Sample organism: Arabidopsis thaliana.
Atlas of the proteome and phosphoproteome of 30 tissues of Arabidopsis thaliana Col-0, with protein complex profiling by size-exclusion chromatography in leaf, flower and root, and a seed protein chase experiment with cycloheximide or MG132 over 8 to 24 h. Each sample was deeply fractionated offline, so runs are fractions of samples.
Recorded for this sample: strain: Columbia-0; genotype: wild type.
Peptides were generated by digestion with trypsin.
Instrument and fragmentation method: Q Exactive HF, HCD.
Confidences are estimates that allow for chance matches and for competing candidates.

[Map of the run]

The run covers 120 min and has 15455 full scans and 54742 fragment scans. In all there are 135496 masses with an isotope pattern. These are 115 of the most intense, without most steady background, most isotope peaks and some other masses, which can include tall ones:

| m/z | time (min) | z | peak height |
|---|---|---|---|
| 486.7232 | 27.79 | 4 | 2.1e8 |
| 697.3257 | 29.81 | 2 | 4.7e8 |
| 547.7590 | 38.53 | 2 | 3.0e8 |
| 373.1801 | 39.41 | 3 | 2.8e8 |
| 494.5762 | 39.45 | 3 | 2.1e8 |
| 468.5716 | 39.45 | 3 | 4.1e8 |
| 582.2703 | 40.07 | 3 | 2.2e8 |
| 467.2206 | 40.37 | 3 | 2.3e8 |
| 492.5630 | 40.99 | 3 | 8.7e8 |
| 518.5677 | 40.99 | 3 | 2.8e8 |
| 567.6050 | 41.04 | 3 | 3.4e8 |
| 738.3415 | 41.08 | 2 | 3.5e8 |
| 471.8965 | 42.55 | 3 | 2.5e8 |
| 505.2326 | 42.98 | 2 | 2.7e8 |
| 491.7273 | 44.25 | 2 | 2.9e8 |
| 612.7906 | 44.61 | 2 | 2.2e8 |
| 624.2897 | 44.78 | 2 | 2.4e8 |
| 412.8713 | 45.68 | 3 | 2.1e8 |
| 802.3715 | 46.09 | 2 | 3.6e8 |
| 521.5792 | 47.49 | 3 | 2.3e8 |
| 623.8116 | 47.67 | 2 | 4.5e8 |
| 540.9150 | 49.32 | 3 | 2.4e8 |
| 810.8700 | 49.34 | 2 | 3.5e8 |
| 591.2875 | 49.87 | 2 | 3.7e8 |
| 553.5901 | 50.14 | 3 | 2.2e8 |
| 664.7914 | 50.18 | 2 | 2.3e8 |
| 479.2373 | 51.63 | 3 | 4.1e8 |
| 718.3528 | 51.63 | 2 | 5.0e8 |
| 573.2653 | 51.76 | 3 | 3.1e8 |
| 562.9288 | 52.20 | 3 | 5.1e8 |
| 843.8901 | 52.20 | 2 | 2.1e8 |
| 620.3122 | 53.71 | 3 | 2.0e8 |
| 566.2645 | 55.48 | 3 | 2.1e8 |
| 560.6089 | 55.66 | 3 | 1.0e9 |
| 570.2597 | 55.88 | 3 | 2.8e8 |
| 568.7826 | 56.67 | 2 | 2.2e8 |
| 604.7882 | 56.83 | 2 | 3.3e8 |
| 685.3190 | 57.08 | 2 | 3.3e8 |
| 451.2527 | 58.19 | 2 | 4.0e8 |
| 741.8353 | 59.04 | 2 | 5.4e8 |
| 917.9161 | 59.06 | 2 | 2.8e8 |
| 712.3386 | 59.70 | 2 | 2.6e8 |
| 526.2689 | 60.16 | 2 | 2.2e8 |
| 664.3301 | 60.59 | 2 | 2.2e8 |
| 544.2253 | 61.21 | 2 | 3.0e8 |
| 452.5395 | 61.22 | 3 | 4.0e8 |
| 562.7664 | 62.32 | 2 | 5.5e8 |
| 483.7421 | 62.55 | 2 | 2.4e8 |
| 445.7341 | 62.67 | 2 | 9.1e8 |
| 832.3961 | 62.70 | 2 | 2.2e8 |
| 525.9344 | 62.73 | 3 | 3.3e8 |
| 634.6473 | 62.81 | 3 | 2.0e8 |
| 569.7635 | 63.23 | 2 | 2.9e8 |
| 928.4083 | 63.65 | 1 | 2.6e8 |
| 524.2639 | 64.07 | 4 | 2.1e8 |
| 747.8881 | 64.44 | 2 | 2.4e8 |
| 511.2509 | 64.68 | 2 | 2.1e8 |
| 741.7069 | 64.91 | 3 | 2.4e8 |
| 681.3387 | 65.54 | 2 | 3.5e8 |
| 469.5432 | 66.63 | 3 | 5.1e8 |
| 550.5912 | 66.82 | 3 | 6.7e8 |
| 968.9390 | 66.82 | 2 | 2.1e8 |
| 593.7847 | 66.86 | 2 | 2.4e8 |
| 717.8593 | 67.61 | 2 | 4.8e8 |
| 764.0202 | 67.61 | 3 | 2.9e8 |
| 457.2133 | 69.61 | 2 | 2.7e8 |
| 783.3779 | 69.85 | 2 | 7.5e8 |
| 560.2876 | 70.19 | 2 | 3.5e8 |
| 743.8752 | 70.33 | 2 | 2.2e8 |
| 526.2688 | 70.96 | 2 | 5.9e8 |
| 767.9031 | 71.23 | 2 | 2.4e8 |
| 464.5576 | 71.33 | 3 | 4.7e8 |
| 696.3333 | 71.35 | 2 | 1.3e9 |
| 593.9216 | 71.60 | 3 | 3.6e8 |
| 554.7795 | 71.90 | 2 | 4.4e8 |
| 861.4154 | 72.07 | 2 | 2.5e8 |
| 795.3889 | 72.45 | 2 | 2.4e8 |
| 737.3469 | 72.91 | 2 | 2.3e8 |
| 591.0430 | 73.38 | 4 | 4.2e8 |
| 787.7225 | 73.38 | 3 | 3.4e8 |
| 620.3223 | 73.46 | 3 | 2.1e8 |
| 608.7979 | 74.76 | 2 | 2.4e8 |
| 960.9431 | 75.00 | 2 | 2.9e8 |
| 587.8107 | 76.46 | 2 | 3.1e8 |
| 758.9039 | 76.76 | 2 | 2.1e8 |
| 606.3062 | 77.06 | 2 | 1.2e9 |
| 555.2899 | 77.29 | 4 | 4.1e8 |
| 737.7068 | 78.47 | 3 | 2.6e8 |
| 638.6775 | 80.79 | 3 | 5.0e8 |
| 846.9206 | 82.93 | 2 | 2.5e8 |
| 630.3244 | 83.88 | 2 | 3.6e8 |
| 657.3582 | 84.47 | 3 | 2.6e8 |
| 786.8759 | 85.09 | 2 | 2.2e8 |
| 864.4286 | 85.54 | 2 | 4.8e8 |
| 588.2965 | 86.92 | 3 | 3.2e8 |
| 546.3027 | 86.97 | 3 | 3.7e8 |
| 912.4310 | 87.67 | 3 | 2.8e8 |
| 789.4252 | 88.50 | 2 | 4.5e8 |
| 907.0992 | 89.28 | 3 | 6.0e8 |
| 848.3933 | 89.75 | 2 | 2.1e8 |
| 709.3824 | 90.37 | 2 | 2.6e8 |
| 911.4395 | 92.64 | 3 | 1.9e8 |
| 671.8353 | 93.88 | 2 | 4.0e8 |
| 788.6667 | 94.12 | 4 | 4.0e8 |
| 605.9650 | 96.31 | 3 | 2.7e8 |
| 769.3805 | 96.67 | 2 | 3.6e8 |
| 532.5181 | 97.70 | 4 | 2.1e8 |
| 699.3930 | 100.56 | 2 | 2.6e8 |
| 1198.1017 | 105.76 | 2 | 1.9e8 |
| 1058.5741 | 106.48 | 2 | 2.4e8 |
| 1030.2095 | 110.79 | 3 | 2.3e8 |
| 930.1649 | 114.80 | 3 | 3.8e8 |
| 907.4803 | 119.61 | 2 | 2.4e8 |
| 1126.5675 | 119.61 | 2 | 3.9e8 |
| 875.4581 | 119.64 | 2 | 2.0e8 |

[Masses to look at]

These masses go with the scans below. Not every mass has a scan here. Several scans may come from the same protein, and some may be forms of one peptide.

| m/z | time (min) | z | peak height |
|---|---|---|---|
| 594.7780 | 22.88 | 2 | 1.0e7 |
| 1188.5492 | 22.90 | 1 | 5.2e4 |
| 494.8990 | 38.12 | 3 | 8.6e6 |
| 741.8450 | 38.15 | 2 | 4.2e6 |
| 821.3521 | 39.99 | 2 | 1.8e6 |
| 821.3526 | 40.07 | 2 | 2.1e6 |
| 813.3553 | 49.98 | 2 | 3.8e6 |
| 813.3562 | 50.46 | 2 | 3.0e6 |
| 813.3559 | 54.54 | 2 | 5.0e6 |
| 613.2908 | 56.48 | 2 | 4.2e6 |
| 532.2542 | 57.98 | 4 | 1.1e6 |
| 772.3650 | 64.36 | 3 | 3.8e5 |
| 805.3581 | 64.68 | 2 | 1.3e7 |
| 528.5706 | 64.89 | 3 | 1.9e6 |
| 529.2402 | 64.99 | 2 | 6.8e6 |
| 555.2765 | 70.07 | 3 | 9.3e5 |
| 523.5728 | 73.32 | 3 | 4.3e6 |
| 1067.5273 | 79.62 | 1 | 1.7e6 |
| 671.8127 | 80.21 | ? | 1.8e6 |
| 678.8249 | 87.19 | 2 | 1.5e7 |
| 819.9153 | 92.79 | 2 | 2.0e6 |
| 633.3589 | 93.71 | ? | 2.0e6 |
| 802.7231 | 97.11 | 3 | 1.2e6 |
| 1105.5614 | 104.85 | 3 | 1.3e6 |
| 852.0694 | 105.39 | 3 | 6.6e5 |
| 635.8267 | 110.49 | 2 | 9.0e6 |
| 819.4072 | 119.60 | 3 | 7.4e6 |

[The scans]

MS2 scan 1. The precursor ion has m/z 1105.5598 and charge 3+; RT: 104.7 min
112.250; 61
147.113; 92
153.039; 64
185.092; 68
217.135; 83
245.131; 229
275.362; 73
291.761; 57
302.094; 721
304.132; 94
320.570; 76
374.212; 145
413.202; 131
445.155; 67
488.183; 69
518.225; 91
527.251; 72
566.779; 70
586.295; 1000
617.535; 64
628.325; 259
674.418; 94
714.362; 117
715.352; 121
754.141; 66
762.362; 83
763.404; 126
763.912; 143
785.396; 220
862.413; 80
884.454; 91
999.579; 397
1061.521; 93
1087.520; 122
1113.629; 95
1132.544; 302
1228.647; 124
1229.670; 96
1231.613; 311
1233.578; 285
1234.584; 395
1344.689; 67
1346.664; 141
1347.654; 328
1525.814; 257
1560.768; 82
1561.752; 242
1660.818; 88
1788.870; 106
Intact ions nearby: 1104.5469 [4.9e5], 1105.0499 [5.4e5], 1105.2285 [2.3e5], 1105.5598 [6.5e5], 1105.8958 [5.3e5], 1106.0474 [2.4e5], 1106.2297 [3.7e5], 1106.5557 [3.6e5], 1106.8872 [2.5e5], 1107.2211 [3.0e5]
Call: KDSPTVSSSTAAVIDVDDPSLDNPDLGPFLLK picked at isotope +1 (confidence 0.90)
Peak annotations:
ion	m/z
y1	147.113
int DPSL	413.202
int DVDD	445.155
b12++	566.779
b6	628.325
y6	674.418
b7	715.352
y14++	763.404
y14++ 13C	763.912
y9	999.579
b11	1061.521
y10	1113.629
b12	1132.544
y11	1228.647
b13	1231.613
b14	1344.689
y14	1525.814
b18	1788.870

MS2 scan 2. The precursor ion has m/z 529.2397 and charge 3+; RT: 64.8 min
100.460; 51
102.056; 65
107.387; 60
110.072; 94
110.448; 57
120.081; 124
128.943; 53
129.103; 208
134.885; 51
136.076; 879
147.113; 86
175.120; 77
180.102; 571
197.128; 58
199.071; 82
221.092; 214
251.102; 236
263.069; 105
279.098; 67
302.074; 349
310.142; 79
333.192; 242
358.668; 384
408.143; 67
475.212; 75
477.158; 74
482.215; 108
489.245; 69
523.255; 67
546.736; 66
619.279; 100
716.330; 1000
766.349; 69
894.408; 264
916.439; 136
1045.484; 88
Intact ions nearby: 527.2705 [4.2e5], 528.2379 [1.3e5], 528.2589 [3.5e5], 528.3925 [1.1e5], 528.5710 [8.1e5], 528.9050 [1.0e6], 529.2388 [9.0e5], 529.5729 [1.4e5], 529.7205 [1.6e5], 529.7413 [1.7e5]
Call: IM(ox)DYESLPHFC(cam)R picked at isotope +2 (confidence 0.99)
Peak annotations:
ion	m/z
Imm-E	102.056
Imm-H	110.072
Imm-F	120.081
Imm-Y	136.076
y1	175.120
b2-CH4SO	197.128
int DY-CO	251.102
int M(ox)D	263.069
int DY	279.098
y4++	310.142
y5++	358.668
int DYE	408.143
y3	482.215
y8++	523.255
y4	619.279
y5	716.330
y7	916.439
y8	1045.484

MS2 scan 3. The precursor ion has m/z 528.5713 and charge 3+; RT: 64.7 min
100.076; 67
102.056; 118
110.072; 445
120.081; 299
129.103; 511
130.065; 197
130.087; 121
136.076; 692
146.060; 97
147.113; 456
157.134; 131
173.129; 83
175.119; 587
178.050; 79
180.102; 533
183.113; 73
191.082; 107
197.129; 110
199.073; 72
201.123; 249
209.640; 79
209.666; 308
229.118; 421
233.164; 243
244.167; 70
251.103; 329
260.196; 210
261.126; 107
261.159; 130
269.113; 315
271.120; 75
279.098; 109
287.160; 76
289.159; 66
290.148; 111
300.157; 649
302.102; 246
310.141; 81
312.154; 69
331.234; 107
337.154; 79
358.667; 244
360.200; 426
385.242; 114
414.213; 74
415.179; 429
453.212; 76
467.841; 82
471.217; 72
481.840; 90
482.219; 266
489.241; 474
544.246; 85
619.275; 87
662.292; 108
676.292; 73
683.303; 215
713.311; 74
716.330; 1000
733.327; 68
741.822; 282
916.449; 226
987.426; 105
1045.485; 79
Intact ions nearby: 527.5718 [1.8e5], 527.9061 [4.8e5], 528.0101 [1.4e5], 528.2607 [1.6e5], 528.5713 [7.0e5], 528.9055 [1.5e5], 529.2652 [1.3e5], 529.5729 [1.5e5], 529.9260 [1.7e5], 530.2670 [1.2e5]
Call: IM(ox)DYESLPHFC(cam)R (confidence 0.99)
Peak annotations:
ion	m/z
Imm-E	102.056
Imm-H	110.072
Imm-F	120.081
Imm-Y	136.076
y1	175.119
b2-CH4SO	197.129
b2	261.126
y4++	310.141
b3-CH4SO	312.154
y5++	358.667
y3	482.219
y4	619.275
y10++	662.292
y5	716.330
y7	916.449
y8	1045.485

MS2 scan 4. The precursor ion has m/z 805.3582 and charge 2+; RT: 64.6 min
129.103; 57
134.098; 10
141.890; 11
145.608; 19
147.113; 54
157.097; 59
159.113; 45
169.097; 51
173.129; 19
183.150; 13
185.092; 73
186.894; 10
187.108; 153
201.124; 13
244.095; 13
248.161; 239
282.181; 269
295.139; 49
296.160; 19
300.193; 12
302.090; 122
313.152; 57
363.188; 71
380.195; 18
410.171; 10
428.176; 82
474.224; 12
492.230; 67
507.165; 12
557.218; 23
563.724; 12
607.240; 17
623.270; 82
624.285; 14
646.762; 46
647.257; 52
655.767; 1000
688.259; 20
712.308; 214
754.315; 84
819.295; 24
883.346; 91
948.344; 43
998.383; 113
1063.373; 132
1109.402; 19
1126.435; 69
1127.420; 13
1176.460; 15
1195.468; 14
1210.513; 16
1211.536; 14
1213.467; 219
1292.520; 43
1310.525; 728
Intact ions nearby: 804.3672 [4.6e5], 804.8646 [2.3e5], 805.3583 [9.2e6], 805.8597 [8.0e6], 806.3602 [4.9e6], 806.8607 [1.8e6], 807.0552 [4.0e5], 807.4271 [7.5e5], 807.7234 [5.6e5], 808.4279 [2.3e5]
Call: VSLPSQDEMMEDTK (confidence 0.99)
Peak annotations:
ion	m/z
y1-H2O	129.103
y1	147.113
int PS-CO	157.097
a2	159.113
b2-H2O	169.097
int SL-CO	173.129
int PS	185.092
b2	187.108
int SL	201.124
int QD	244.095
y2	248.161
b3-H2O	282.181
int PSQ-H2O	295.139
b3	300.193
int PSQ	313.152
y3	363.188
int PSQD	428.176
y4-H2O	474.224
y4	492.230
int PSQDE	557.218
y9++	563.724
y10++	607.240
y5	623.270
y11-H2O++	646.762
y11-NH3++	647.257
y11++	655.767
int PSQDEM	688.259
y12++	712.308
y6	754.315
y7	883.346
y8	998.383
y9	1126.435
y10-H2O	1195.468
y10	1213.467
y11-H2O	1292.520
y11	1310.525

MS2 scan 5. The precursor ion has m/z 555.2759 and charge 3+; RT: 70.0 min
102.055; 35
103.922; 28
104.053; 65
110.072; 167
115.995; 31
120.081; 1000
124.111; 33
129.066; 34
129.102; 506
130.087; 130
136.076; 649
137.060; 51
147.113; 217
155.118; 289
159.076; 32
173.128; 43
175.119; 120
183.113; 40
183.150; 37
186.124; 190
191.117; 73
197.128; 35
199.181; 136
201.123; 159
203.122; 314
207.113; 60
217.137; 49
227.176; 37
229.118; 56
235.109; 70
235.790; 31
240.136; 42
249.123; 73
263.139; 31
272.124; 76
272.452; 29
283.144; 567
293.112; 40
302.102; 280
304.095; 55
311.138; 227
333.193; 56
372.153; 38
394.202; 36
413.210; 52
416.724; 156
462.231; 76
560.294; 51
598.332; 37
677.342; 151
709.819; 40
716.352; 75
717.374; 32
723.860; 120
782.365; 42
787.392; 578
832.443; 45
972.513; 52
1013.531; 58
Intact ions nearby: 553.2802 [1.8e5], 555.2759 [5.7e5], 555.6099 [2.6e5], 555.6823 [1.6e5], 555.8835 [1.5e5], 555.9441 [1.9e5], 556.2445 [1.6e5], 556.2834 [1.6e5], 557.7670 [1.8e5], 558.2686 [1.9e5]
Call: FYAYFGKPIDTEGR (confidence 0.90)
Peak annotations:
ion	m/z
Imm-E	102.055
Imm-F	120.081
Imm-Y	136.076
y1	175.119
int GK	186.124
int ID-CO	201.123
int YA-CO	207.113
int ID	229.118
int YA	235.109
a2	283.144
b2	311.138
int FGK	333.193
y7++	394.202
y4	462.231
y10++	560.294
y12++	677.342
y7	787.392
y9	972.513

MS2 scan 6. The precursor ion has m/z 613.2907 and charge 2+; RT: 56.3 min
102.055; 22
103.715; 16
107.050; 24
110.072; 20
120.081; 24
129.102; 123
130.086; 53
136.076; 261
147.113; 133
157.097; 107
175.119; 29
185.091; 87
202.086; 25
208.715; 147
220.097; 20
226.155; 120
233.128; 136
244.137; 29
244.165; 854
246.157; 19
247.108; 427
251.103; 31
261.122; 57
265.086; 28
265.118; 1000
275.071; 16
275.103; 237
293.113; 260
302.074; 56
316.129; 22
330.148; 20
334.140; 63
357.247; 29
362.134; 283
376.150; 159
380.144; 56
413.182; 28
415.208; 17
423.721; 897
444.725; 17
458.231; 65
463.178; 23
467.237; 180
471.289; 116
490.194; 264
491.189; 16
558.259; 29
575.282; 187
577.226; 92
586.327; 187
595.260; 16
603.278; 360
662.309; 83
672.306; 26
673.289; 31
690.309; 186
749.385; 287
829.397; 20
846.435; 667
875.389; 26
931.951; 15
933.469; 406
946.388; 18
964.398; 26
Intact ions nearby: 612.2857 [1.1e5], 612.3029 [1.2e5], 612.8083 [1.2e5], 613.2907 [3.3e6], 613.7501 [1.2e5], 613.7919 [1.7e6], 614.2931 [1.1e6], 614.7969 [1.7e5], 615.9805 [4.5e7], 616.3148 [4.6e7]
Call: EYSPYDNIPK (confidence 0.99)
Peak annotations:
ion	m/z
a1	102.055
y1-H2O	129.102
y1-NH3	130.086
Imm-Y	136.076
y1	147.113
int SP-CO	157.097
int SP	185.091
y2-H2O	226.155
int PY-CO	233.128
y2	244.165
int YS	251.103
int PY	261.122
a2	265.118
b2-H2O	275.103
b2	293.113
y3	357.247
b3-H2O	362.134
int PYD	376.150
b3	380.144
y7-NH3++	415.208
y7++	423.721
y8-H2O++	458.231
y8++	467.237
y4	471.289
int PYDN	490.194
int PYDNI	603.278
y6	749.385
y7	846.435
y8	933.469
b8-H2O	964.398

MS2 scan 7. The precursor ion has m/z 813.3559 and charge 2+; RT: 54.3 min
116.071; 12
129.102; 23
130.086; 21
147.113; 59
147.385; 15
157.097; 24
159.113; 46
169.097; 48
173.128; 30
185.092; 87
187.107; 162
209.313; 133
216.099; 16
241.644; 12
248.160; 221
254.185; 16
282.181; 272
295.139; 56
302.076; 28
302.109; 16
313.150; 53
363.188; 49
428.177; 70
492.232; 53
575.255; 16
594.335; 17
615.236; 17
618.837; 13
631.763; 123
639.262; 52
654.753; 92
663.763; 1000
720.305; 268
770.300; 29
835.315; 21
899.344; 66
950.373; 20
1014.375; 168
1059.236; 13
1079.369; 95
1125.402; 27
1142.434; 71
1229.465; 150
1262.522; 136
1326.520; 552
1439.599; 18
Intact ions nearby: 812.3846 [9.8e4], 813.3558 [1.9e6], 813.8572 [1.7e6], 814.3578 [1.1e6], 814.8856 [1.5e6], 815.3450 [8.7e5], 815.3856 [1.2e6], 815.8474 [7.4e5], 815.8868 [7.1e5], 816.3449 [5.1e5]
Against scan 4, this peptide measures about 16.00 Da heavier. The peaks in common include scan 4's b2, y1, y2, y3 and y4. Shifted by that mass: that scan's y5 to 639.262, y6 to 770.300, y7 to 899.344, y8 to 1014.375, y9 to 1142.434.
Call: VSLPSQDEMM(ox)EDTK (confidence 0.95); alternatively VSLPSQDEM(ox)MEDTK (confidence 0.05)
These differ only in where the modification sits.
Peak annotations (first sequence):
ion	m/z
y1-H2O	129.102
y1-NH3	130.086
y1	147.113
int PS-CO	157.097
a2	159.113
b2-H2O	169.097
int PS	185.092
b2	187.107
int SQ	216.099
y2	248.160
b3-H2O	282.181
int PSQ-H2O	295.139
int PSQ	313.150
y3	363.188
int PSQD	428.177
y4	492.232
y10++	615.236
y11-CH4SO++	631.763
y5	639.262
y11-H2O++	654.753
y11++	663.763
y12++	720.305
y6	770.300
y7	899.344
y8-CH4SO	950.373
y8	1014.375
y9-NH3	1125.402
y9	1142.434
y10	1229.465
y11-CH4SO	1262.522
y11	1326.520
y12	1439.599

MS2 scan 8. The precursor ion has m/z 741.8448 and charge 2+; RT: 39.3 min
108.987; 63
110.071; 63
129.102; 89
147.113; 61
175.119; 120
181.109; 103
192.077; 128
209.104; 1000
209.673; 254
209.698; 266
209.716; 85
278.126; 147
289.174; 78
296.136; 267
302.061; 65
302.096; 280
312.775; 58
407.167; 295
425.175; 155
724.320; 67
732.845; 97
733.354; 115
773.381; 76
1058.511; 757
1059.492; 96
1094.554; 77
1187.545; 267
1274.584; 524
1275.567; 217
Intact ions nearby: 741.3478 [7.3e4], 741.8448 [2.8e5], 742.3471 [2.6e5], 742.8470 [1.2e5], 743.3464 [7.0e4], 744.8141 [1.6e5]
Call: AHSEPASLEEAADR (confidence 0.90)
Peak annotations:
ion	m/z
Imm-H	110.071
y1	175.119
a2	181.109
b2	209.104
b3-H2O	278.126
b3	296.136
b4-H2O	407.167
b4	425.175
precursor-H2O++	732.845
y10	1058.511
y11	1187.545
y12	1274.584

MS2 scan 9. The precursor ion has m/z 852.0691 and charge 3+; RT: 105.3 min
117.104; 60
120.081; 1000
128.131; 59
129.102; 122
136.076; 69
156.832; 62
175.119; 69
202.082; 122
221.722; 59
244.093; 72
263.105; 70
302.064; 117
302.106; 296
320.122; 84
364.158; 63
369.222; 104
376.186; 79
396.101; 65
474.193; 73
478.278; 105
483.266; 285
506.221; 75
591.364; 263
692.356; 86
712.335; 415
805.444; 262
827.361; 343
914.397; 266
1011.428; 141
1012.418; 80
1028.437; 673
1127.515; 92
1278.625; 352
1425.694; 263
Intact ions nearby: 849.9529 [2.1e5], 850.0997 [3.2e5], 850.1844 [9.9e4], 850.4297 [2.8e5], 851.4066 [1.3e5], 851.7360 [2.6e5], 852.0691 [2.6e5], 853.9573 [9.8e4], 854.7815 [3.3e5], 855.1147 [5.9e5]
Call: KSLTDFLTEAGDFVNSDGGDGGPPR picked at isotope +2 (confidence 0.90)
Peak annotations:
ion	m/z
Imm-F	120.081
y1	175.119
int NS	202.082
int AGD	244.093
int GDF	320.122
y3	369.222
int DFL	376.186
y5	483.266
b6	692.356
y8	712.335
b7	805.444
y9	827.361
y10	914.397
y11-NH3	1011.428
y11	1028.437
y12	1127.515
b12	1278.625
b13	1425.694

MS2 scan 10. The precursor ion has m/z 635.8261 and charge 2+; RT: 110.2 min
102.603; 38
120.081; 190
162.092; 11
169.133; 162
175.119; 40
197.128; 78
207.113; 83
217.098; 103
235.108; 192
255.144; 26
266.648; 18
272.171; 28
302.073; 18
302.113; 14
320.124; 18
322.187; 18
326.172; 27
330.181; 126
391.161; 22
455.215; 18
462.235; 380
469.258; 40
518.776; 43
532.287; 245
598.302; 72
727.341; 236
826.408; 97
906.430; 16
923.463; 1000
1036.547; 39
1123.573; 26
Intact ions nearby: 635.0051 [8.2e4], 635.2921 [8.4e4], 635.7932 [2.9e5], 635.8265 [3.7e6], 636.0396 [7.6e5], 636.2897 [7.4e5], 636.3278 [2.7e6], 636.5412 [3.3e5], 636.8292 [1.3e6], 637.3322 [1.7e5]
Call: FSIPVEEFFR (confidence 0.99)
Peak annotations:
ion	m/z
Imm-F	120.081
int PV-CO	169.133
y1	175.119
int PV	197.128
a2	207.113
b2-H2O	217.098
b2	235.108
y2	322.187
int PVE	326.172
b3-H2O	330.181
int PVEE	455.215
y7++	462.235
y3	469.258
y8++	518.776
y4	598.302
y5	727.341
y6	826.408
y7-NH3	906.430
y7	923.463
y8	1036.547
y9	1123.573

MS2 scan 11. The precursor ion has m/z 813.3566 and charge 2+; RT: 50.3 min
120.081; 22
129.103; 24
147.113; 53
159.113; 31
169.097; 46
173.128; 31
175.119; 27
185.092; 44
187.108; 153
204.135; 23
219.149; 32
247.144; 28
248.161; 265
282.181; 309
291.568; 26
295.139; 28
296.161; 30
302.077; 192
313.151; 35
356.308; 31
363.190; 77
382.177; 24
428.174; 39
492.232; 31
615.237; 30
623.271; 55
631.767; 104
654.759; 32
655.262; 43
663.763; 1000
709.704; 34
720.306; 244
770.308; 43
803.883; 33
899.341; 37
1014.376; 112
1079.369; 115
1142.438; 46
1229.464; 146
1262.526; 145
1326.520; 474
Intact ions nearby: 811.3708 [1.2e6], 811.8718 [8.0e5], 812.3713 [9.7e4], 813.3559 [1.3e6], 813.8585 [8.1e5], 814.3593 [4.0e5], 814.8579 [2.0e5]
Same precursor as scan 7, but 4 min earlier. A modification may sit on another residue here, which would move the fragments between the two sites. Shared peaks include that scan's y7, y8, y9, y10, y10++, y11, y11++ and y12++.
Call: VSLPSQDEM(ox)MEDTK (confidence 0.95)
Peak annotations:
ion	m/z
y1-H2O	129.103
y1	147.113
a2	159.113
b2-H2O	169.097
int PS	185.092
b2	187.108
y2	248.161
b3-H2O	282.181
int PSQ-H2O	295.139
int PSQ	313.151
y3	363.190
y4	492.232
y10++	615.237
y5	623.271
y11-CH4SO++	631.767
y11-H2O++	654.759
y11-H2O++ 13C	655.262
y11++	663.763
y12++	720.306
y6	770.308
y7	899.341
y8	1014.376
y9	1142.438
y10	1229.464
y11-CH4SO	1262.526
y11	1326.520

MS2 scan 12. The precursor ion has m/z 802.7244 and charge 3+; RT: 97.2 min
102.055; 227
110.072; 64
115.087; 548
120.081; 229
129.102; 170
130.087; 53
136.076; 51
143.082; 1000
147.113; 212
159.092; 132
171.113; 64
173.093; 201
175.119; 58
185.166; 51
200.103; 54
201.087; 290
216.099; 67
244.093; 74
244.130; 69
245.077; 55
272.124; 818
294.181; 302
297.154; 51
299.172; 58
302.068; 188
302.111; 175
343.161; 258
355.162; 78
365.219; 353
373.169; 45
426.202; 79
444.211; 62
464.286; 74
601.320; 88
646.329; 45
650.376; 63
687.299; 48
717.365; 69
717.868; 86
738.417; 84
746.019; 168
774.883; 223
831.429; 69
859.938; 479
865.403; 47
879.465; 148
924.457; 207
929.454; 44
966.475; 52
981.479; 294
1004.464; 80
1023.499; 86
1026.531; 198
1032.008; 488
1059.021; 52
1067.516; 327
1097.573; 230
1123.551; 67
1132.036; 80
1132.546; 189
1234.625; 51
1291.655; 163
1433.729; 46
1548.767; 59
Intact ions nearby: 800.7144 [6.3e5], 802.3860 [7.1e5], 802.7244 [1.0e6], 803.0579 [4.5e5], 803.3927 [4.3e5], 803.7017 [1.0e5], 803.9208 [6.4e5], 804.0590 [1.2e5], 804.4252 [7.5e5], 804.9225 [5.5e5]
Call: AAEATNEGLDAAGHAFGTAWVAFK picked at isotope +1 (confidence 0.99)
Peak annotations:
ion	m/z
Imm-E	102.055
Imm-H	110.072
a2	115.087
Imm-F	120.081
y1-H2O	129.102
y1-NH3	130.087
b2	143.082
y1	147.113
Imm-W	159.092
int GL	171.113
int AT	173.093
int AAG	200.103
int AE	201.087
int TN	216.099
int NE	244.093
a3	244.130
b3	272.124
y2	294.181
b4	343.161
y3	365.219
int AEAT	373.169
b5-H2O	426.202
b5	444.211
y4	464.286
y12++	646.329
y5	650.376
b7	687.299
y14++	717.365
y14++ 13C	717.868
y15++	774.883
y16++	831.429
y17++	859.938
y8	879.465
y18++	924.457
y19++	981.479
y20-NH3++	1023.499
y9	1026.531
y20++	1032.008
y21-NH3++	1059.021
y21++	1067.516
y10	1097.573
y22-NH3++	1123.551
y22++	1132.036
y22++ 13C	1132.546
y11	1234.625
y12	1291.655
y14	1433.729
y15	1548.767

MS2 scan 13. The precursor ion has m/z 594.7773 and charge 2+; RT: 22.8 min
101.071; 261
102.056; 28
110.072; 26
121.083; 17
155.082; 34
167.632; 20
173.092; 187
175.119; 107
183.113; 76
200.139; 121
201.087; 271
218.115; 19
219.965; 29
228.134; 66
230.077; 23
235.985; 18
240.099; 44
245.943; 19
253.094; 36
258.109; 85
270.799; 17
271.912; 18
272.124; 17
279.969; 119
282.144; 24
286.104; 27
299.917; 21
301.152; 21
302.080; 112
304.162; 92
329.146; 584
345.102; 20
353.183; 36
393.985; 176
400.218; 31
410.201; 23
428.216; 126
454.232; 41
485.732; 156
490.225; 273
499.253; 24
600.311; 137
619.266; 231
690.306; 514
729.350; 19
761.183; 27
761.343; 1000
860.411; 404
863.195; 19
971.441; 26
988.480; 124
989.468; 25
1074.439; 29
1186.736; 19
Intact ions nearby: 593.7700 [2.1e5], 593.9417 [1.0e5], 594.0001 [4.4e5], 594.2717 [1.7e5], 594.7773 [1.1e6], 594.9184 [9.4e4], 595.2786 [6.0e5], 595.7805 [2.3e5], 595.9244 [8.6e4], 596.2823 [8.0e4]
Call: AEQVAAEGEER (confidence 0.99)
Peak annotations:
ion	m/z
Imm-Q	101.071
Imm-E	102.056
a2	173.092
y1	175.119
int QV-CO	200.139
b2	201.087
int QV	228.134
int EQ-H2O	240.099
int EQ	258.109
int AAE	272.124
a3	301.152
y2	304.162
b3	329.146
a4	400.218
b4-H2O	410.201
b4	428.216
y9-H2O++	485.732
y4	490.225
b5	499.253
y5	619.266
y6	690.306
y7	761.343
y8	860.411
y9-NH3	971.441

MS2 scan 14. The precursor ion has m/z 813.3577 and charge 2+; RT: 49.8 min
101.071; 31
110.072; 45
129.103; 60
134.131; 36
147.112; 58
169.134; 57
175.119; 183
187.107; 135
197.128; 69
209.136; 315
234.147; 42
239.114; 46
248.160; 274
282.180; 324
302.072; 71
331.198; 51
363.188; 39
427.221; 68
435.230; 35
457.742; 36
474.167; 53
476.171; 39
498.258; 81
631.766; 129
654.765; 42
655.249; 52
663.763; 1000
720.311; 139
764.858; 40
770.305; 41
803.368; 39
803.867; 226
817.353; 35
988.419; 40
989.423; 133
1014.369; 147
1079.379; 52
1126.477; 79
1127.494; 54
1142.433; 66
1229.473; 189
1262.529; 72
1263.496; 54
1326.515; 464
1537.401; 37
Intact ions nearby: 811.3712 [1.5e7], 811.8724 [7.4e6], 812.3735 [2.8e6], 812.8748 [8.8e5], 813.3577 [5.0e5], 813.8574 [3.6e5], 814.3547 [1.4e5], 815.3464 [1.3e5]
Call: VSLPSQDEMM(ox)EDTK (confidence 0.50); alternatively VSLPSQDEM(ox)MEDTK (confidence 0.50)
These differ only in where the modification sits.
Peak annotations (first sequence):
ion	m/z
Imm-Q	101.071
y1-H2O	129.103
y1	147.112
b2	187.107
y2	248.160
b3-H2O	282.180
y3	363.188
y11-CH4SO++	631.766
y11-NH3++	655.249
y11++	663.763
y12++	720.311
y6	770.305
y8	1014.369
y9	1142.433
y10	1229.473
y11	1326.515

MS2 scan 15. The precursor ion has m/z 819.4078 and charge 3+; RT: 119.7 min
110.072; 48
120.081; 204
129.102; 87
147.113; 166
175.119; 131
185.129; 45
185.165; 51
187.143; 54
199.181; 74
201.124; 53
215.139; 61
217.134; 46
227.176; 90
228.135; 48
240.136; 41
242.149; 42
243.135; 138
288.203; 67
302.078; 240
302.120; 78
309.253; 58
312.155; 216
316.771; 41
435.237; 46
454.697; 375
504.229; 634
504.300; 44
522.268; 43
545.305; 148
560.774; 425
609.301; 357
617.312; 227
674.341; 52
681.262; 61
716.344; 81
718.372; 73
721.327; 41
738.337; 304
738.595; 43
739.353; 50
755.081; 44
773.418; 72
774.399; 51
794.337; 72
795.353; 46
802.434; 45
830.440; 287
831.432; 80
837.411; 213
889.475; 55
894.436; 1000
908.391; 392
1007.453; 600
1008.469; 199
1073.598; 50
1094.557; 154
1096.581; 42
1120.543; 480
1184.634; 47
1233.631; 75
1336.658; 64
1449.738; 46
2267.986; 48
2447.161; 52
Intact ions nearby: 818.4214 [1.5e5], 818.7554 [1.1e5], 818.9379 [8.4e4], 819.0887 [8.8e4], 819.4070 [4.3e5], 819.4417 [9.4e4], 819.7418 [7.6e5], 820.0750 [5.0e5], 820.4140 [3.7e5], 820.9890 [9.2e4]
Call: NHGGEDAINVIIESLGVESSM(ox)IR (confidence 0.99)
Peak annotations:
ion	m/z
Imm-H	110.072
y1	175.119
int AI	185.129
int II-CO	199.181
int SL	201.124
int IE-CO	215.139
int II	227.176
int IN	228.135
int IE	243.135
y2	288.203
y3	435.237
b9++	454.697
b10++	504.229
y4	522.268
y5-CH4SO	545.305
b11++	560.774
y5	609.301
b12++	617.312
y6-CH4SO	674.341
b7	681.262
b14-H2O++	716.344
y6-NH3	721.327
y6	738.337
y7-CH4SO	773.418
b8	794.337
y8-CH4SO	830.440
y7	837.411
y8	894.436
b9	908.391
b10	1007.453
y10	1094.557
b11	1120.543
b12	1233.631
y12	1336.658
y13	1449.738

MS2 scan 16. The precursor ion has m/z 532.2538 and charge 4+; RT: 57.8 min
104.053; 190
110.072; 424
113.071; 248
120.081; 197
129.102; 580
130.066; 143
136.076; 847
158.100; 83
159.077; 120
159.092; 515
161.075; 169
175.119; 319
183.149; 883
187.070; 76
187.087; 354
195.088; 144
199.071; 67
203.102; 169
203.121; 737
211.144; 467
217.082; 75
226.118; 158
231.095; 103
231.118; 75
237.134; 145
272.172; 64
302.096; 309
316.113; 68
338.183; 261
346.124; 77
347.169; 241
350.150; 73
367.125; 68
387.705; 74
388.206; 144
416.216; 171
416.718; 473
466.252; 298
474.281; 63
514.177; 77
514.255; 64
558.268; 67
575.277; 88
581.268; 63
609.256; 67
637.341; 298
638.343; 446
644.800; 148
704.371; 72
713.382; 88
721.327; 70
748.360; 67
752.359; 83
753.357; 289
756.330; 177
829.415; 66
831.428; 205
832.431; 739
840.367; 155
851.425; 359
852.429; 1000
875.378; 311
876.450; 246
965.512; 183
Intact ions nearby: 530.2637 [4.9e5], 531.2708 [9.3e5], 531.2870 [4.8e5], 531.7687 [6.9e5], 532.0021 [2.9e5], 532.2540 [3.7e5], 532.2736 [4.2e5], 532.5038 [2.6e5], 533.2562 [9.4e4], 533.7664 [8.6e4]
Call: ASVHYYVQSHIQMNEYR picked at isotope +1 (confidence 0.85)
Peak annotations:
ion	m/z
Imm-M	104.053
Imm-H	110.072
Imm-Y	136.076
b2	159.077
y1	175.119
y2	338.183
b5	558.268
y4	581.268
b6	721.327
y6	840.367

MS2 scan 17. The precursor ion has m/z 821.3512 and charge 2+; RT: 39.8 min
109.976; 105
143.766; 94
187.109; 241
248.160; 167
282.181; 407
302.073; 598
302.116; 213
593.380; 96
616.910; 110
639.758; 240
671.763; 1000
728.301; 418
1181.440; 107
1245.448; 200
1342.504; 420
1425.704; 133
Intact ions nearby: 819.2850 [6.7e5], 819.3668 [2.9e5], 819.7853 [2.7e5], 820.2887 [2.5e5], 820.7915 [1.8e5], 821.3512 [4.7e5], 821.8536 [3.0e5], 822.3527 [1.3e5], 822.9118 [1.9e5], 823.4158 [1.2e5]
Against scan 11, this peptide measures about 15.99 Da heavier. Shared peaks include scan 11's b2 and y2. Moved by the same mass, divided by the ion's charge: scan 11's y10 to 1245.448, y11 to 1342.504, y11++ to 671.763, y12++ to 728.301.
Call: VSLPSQDEM(ox)M(ox)EDTK (confidence 0.90)
Peak annotations:
ion	m/z
b2	187.109
y2	248.160
b3-H2O	282.181
y11-CH4SO++	639.758
y11++	671.763
y12++	728.301
y10	1245.448
y11	1342.504

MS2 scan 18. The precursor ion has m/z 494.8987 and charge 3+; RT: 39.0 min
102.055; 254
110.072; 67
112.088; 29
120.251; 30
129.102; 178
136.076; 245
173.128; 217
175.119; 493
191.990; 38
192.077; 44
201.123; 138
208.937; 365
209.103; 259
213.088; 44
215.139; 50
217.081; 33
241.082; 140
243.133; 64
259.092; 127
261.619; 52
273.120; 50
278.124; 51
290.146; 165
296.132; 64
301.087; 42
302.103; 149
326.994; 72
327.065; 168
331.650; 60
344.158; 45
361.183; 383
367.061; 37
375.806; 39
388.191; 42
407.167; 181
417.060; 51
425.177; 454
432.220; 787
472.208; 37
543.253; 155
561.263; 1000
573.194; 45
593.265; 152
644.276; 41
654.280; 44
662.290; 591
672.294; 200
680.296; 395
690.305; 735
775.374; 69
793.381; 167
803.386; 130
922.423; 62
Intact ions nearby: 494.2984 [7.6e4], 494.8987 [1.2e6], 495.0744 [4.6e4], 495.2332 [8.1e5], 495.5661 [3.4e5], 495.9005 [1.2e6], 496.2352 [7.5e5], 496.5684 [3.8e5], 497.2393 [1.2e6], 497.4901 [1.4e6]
The same neutral mass as scan 8, in a different charge state and at about the same time. Shared peaks include that scan's b2, b3, b4 and y1.
Call: AHSEPASLEEAADR (confidence 0.99)
Peak annotations:
ion	m/z
Imm-E	102.055
Imm-H	110.072
Imm-R-NH3	112.088
int SL-CO	173.128
y1	175.119
int SL	201.123
b2	209.103
int LE-CO	215.139
int SE	217.081
int EE-H2O	241.082
int LE	243.133
int EE	259.092
b5++	261.619
y2-NH3	273.120
b3-H2O	278.124
y2	290.146
b3	296.132
b7-H2O++	331.650
y3-NH3	344.158
y3	361.183
b8-H2O++	388.191
b4-H2O	407.167
b4	425.177
y4	432.220
y5-H2O	543.253
y5	561.263
b6	593.265
b7-H2O	662.290
y6-H2O	672.294
b7	680.296
y6	690.305
b8-H2O	775.374
b8	793.381
y7	803.386
b9	922.423

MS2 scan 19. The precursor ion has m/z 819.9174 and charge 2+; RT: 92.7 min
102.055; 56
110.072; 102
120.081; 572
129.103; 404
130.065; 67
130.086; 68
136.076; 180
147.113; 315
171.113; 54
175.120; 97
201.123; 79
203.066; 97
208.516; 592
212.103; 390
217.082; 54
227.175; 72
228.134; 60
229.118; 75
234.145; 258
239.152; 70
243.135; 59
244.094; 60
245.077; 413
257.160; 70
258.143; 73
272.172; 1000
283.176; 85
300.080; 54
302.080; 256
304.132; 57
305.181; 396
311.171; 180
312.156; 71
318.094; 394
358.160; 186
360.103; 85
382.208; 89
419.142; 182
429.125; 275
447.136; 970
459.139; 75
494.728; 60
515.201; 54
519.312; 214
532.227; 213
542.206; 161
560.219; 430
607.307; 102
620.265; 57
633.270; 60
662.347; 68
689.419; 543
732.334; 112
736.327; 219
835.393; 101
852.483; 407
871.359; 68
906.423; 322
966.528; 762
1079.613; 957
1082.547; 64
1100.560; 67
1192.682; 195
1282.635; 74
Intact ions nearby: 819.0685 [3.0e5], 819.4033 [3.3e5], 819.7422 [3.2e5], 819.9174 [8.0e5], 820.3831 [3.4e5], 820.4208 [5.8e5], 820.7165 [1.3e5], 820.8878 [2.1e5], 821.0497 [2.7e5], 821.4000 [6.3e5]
Call: SDDEILNYGLTIASK (confidence 0.99)
Peak annotations:
ion	m/z
Imm-E	102.055
y1-H2O	129.103
y1-NH3	130.086
Imm-Y	136.076
y1	147.113
int GL	171.113
b2	203.066
int DE-CO	217.082
int IL	227.175
int LN	228.134
y2	234.145
int EI	243.135
int DE	245.077
b3-H2O	300.080
y3	305.181
b3	318.094
int DEI	358.160
int DDE	360.103
a4	419.142
b4-H2O	429.125
b4	447.136
y5	519.312
a5	532.227
b5-H2O	542.206
b5	560.219
y7	689.419
y8	852.483
y9	966.528
y10	1079.613
y11	1192.682

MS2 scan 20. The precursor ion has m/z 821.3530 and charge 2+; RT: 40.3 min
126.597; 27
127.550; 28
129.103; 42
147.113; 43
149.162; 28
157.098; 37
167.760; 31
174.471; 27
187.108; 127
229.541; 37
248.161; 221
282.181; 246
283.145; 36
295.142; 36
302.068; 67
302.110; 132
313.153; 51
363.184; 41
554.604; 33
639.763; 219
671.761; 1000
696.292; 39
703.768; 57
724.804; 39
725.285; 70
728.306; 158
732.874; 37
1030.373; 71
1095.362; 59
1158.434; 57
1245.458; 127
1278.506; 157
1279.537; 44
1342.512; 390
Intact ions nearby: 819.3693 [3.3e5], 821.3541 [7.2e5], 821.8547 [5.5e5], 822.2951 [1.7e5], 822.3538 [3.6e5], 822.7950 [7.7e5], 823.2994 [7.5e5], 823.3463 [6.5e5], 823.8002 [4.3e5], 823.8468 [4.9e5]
The same precursor as scan 17. The peaks in common include that scan's b2, y2, y10, y11, y11++ and y12++.
Call: VSLPSQDEM(ox)M(ox)EDTK (confidence 0.99)
Peak annotations:
ion	m/z
y1-H2O	129.103
y1	147.113
b2	187.108
y2	248.161
b3-H2O	282.181
int PSQ-H2O	295.142
int PSQ	313.153
y3	363.184
y11-CH4SO++	639.763
y11++	671.761
y12++	728.306
y8	1030.373
y9	1158.434
y10	1245.458
b11	1279.537
y11	1342.512

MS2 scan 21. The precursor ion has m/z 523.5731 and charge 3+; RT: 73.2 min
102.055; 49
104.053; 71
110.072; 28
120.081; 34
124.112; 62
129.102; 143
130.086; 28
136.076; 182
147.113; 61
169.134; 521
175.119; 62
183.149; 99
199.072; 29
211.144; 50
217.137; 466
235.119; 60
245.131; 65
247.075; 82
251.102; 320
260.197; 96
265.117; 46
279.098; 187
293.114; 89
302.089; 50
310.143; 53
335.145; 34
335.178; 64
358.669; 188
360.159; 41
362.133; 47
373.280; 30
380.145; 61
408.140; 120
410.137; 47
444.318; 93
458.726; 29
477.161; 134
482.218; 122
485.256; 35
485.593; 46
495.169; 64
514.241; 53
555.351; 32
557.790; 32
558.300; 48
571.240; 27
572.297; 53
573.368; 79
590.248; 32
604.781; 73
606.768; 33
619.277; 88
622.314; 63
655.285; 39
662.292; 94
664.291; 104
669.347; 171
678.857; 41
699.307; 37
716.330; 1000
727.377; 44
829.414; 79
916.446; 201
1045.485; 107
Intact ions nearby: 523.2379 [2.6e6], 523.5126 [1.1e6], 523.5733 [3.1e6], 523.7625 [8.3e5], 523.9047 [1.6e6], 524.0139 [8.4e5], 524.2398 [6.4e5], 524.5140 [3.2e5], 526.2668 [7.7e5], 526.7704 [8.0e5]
Call: IMDYESLPHFC(cam)R picked at isotope +1 (confidence 0.99)
Peak annotations:
ion	m/z
Imm-E	102.055
Imm-M	104.053
Imm-H	110.072
Imm-F	120.081
Imm-Y	136.076
y1	175.119
int LP-CO	183.149
int LP	211.144
a2	217.137
int PH	235.119
b2	245.131
int MD	247.075
int DY-CO	251.102
int YE-CO	265.117
int DY	279.098
int YE	293.114
y4++	310.143
y5++	358.669
b3	360.159
int YES-H2O	362.133
int YES	380.145
int DYE	408.140
int MDY	410.137
y7++	458.726
y3	482.218
int DYES	495.169
y8-H2O++	514.241
y9++	604.781
y4	619.277
y10++	662.292
y5-NH3	699.307
y5	716.330
y6	829.414
y7	916.446
y8	1045.485

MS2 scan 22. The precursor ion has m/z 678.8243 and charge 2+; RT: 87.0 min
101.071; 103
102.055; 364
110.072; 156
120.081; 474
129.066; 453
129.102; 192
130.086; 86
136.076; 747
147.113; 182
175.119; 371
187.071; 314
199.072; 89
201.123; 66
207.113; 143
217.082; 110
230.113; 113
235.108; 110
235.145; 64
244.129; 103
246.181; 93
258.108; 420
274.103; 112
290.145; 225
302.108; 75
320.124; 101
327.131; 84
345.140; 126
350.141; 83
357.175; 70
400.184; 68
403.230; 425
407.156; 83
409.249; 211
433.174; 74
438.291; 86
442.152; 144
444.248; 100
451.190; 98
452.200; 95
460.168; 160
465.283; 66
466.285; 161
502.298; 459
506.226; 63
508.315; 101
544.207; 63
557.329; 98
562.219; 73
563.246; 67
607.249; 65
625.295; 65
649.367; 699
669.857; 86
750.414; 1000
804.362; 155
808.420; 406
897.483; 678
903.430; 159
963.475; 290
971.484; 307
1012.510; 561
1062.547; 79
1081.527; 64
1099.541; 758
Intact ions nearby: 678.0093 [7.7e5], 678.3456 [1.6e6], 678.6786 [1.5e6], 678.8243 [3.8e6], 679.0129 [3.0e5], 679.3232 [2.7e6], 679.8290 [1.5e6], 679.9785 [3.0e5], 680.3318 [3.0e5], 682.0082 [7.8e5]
Call: AGESDFTFVLDR (confidence 0.99)
Peak annotations:
ion	m/z
a2	101.071
Imm-E	102.055
Imm-F	120.081
b2	129.066
y1	175.119
int GE	187.071
int ES-H2O	199.072
int ES	217.082
a3	230.113
b3	258.108
int GES	274.103
y2	290.145
b4-H2O	327.131
b4	345.140
y3	403.230
b5-H2O	442.152
b5	460.168
y4	502.298
y5	649.367
y6	750.414
y7	897.483
y8	1012.510
y9-H2O	1081.527
y9	1099.541

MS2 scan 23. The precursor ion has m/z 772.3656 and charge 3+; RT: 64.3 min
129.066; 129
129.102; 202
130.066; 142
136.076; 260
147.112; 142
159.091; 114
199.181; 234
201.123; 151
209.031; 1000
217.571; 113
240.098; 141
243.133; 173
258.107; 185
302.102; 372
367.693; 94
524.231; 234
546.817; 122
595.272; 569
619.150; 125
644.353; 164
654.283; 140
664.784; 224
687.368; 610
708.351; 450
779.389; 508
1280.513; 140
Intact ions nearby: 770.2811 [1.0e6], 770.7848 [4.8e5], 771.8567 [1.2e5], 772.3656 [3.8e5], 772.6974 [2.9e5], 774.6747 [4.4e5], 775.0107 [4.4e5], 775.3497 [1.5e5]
Call: none found

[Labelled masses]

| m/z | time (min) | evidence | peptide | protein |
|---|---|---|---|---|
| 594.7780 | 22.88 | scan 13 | AEQVAAEGEER | At1g12200 |
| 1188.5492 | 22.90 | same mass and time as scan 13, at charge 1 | AEQVAAEGEER | At1g12200 |
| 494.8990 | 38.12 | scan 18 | AHSEPASLEEAADR | KLCR1 |
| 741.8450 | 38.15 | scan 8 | AHSEPASLEEAADR | KLCR1 |
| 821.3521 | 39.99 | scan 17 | VSLPSQDEM(ox)M(ox)EDTK | At1g12200 |
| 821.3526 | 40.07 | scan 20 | VSLPSQDEM(ox)M(ox)EDTK | At1g12200 |
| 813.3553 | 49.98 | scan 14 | VSLPSQDEMM(ox)EDTK (site uncertain) | At1g12200 |
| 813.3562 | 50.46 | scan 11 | VSLPSQDEM(ox)MEDTK | At1g12200 |
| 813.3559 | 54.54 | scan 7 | VSLPSQDEMM(ox)EDTK (site uncertain) | At1g12200 |
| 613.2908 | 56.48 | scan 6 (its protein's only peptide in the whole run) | EYSPYDNIPK | Prolyl endopeptidase-like (A0A178UJP3) (rests on one peptide) |
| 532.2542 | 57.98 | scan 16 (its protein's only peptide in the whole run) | ASVHYYVQSHIQMNEYR picked at isotope +1 | F14J16.8 (Q9LG29) (rests on one peptide) |
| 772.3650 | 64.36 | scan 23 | unlabelled | - |
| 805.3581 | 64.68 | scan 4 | VSLPSQDEMMEDTK | At1g12200 |
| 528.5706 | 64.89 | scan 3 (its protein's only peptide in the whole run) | IM(ox)DYESLPHFC(cam)R | F14J16.8 (Q9LG29) (rests on one peptide) |
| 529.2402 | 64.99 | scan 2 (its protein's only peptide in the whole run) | IM(ox)DYESLPHFC(cam)R picked at isotope +2 | F14J16.8 (Q9LG29) (rests on one peptide) |
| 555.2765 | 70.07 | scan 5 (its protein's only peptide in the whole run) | FYAYFGKPIDTEGR | ELT4 (rests on one peptide) |
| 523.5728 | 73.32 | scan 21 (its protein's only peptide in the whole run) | IMDYESLPHFC(cam)R picked at isotope +1 | F14J16.8 (Q9LG29) (rests on one peptide) |
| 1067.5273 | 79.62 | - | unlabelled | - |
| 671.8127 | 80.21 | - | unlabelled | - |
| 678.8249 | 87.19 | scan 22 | AGESDFTFVLDR | COG6 |
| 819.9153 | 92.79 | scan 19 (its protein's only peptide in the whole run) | SDDEILNYGLTIASK | At3g51250 (rests on one peptide) |
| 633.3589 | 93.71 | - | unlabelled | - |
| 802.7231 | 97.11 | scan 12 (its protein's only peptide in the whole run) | AAEATNEGLDAAGHAFGTAWVAFK picked at isotope +1 | At3g51250 (rests on one peptide) |
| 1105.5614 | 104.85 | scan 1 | KDSPTVSSSTAAVIDVDDPSLDNPDLGPFLLK picked at isotope +1 | KLCR1 |
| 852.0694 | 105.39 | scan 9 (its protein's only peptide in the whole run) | KSLTDFLTEAGDFVNSDGGDGGPPR picked at isotope +2 | ELT4 (rests on one peptide) |
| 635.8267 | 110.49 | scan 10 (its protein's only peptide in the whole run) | FSIPVEEFFR | VAD1 (rests on one peptide) |
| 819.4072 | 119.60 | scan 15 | NHGGEDAINVIIESLGVESSM(ox)IR | Uncharacterized protein (A0A178VJL9) |

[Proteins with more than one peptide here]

- Scans 1, 8 and 18: 2 peptides of Protein KINESIN LIGHT CHAIN-RELATED 1 (KLCR1, O81629). These scans cover residues 59-90 and 257-270 of its 609 residues.
- Scans 2, 3, 16 and 21: 2 peptides of F14J16.8 (Q9LG29). These scans cover residues 136-152 and 251-262 of its 344 residues.
- Scans 4, 7, 11, 13, 14, 17 and 20: 2 peptides of Flavin-containing monooxygenase FMO GS-OX-like 2 (At1g12200, Q9FWW9). These scans cover residues 140-150 and 357-370 of its 465 residues.
- Scans 5 and 9: 2 peptides of Esterase/lipase/thioesterase family protein (ELT4, Q9FLL7). These scans cover residues 71-95 and 612-625 of its 689 residues.
- Scans 12 and 19: 2 peptides of Senescence/dehydration-associated protein At3g51250 (At3g51250, Q9SD22). These scans cover residues 172-186 and 410-433 of its 463 residues.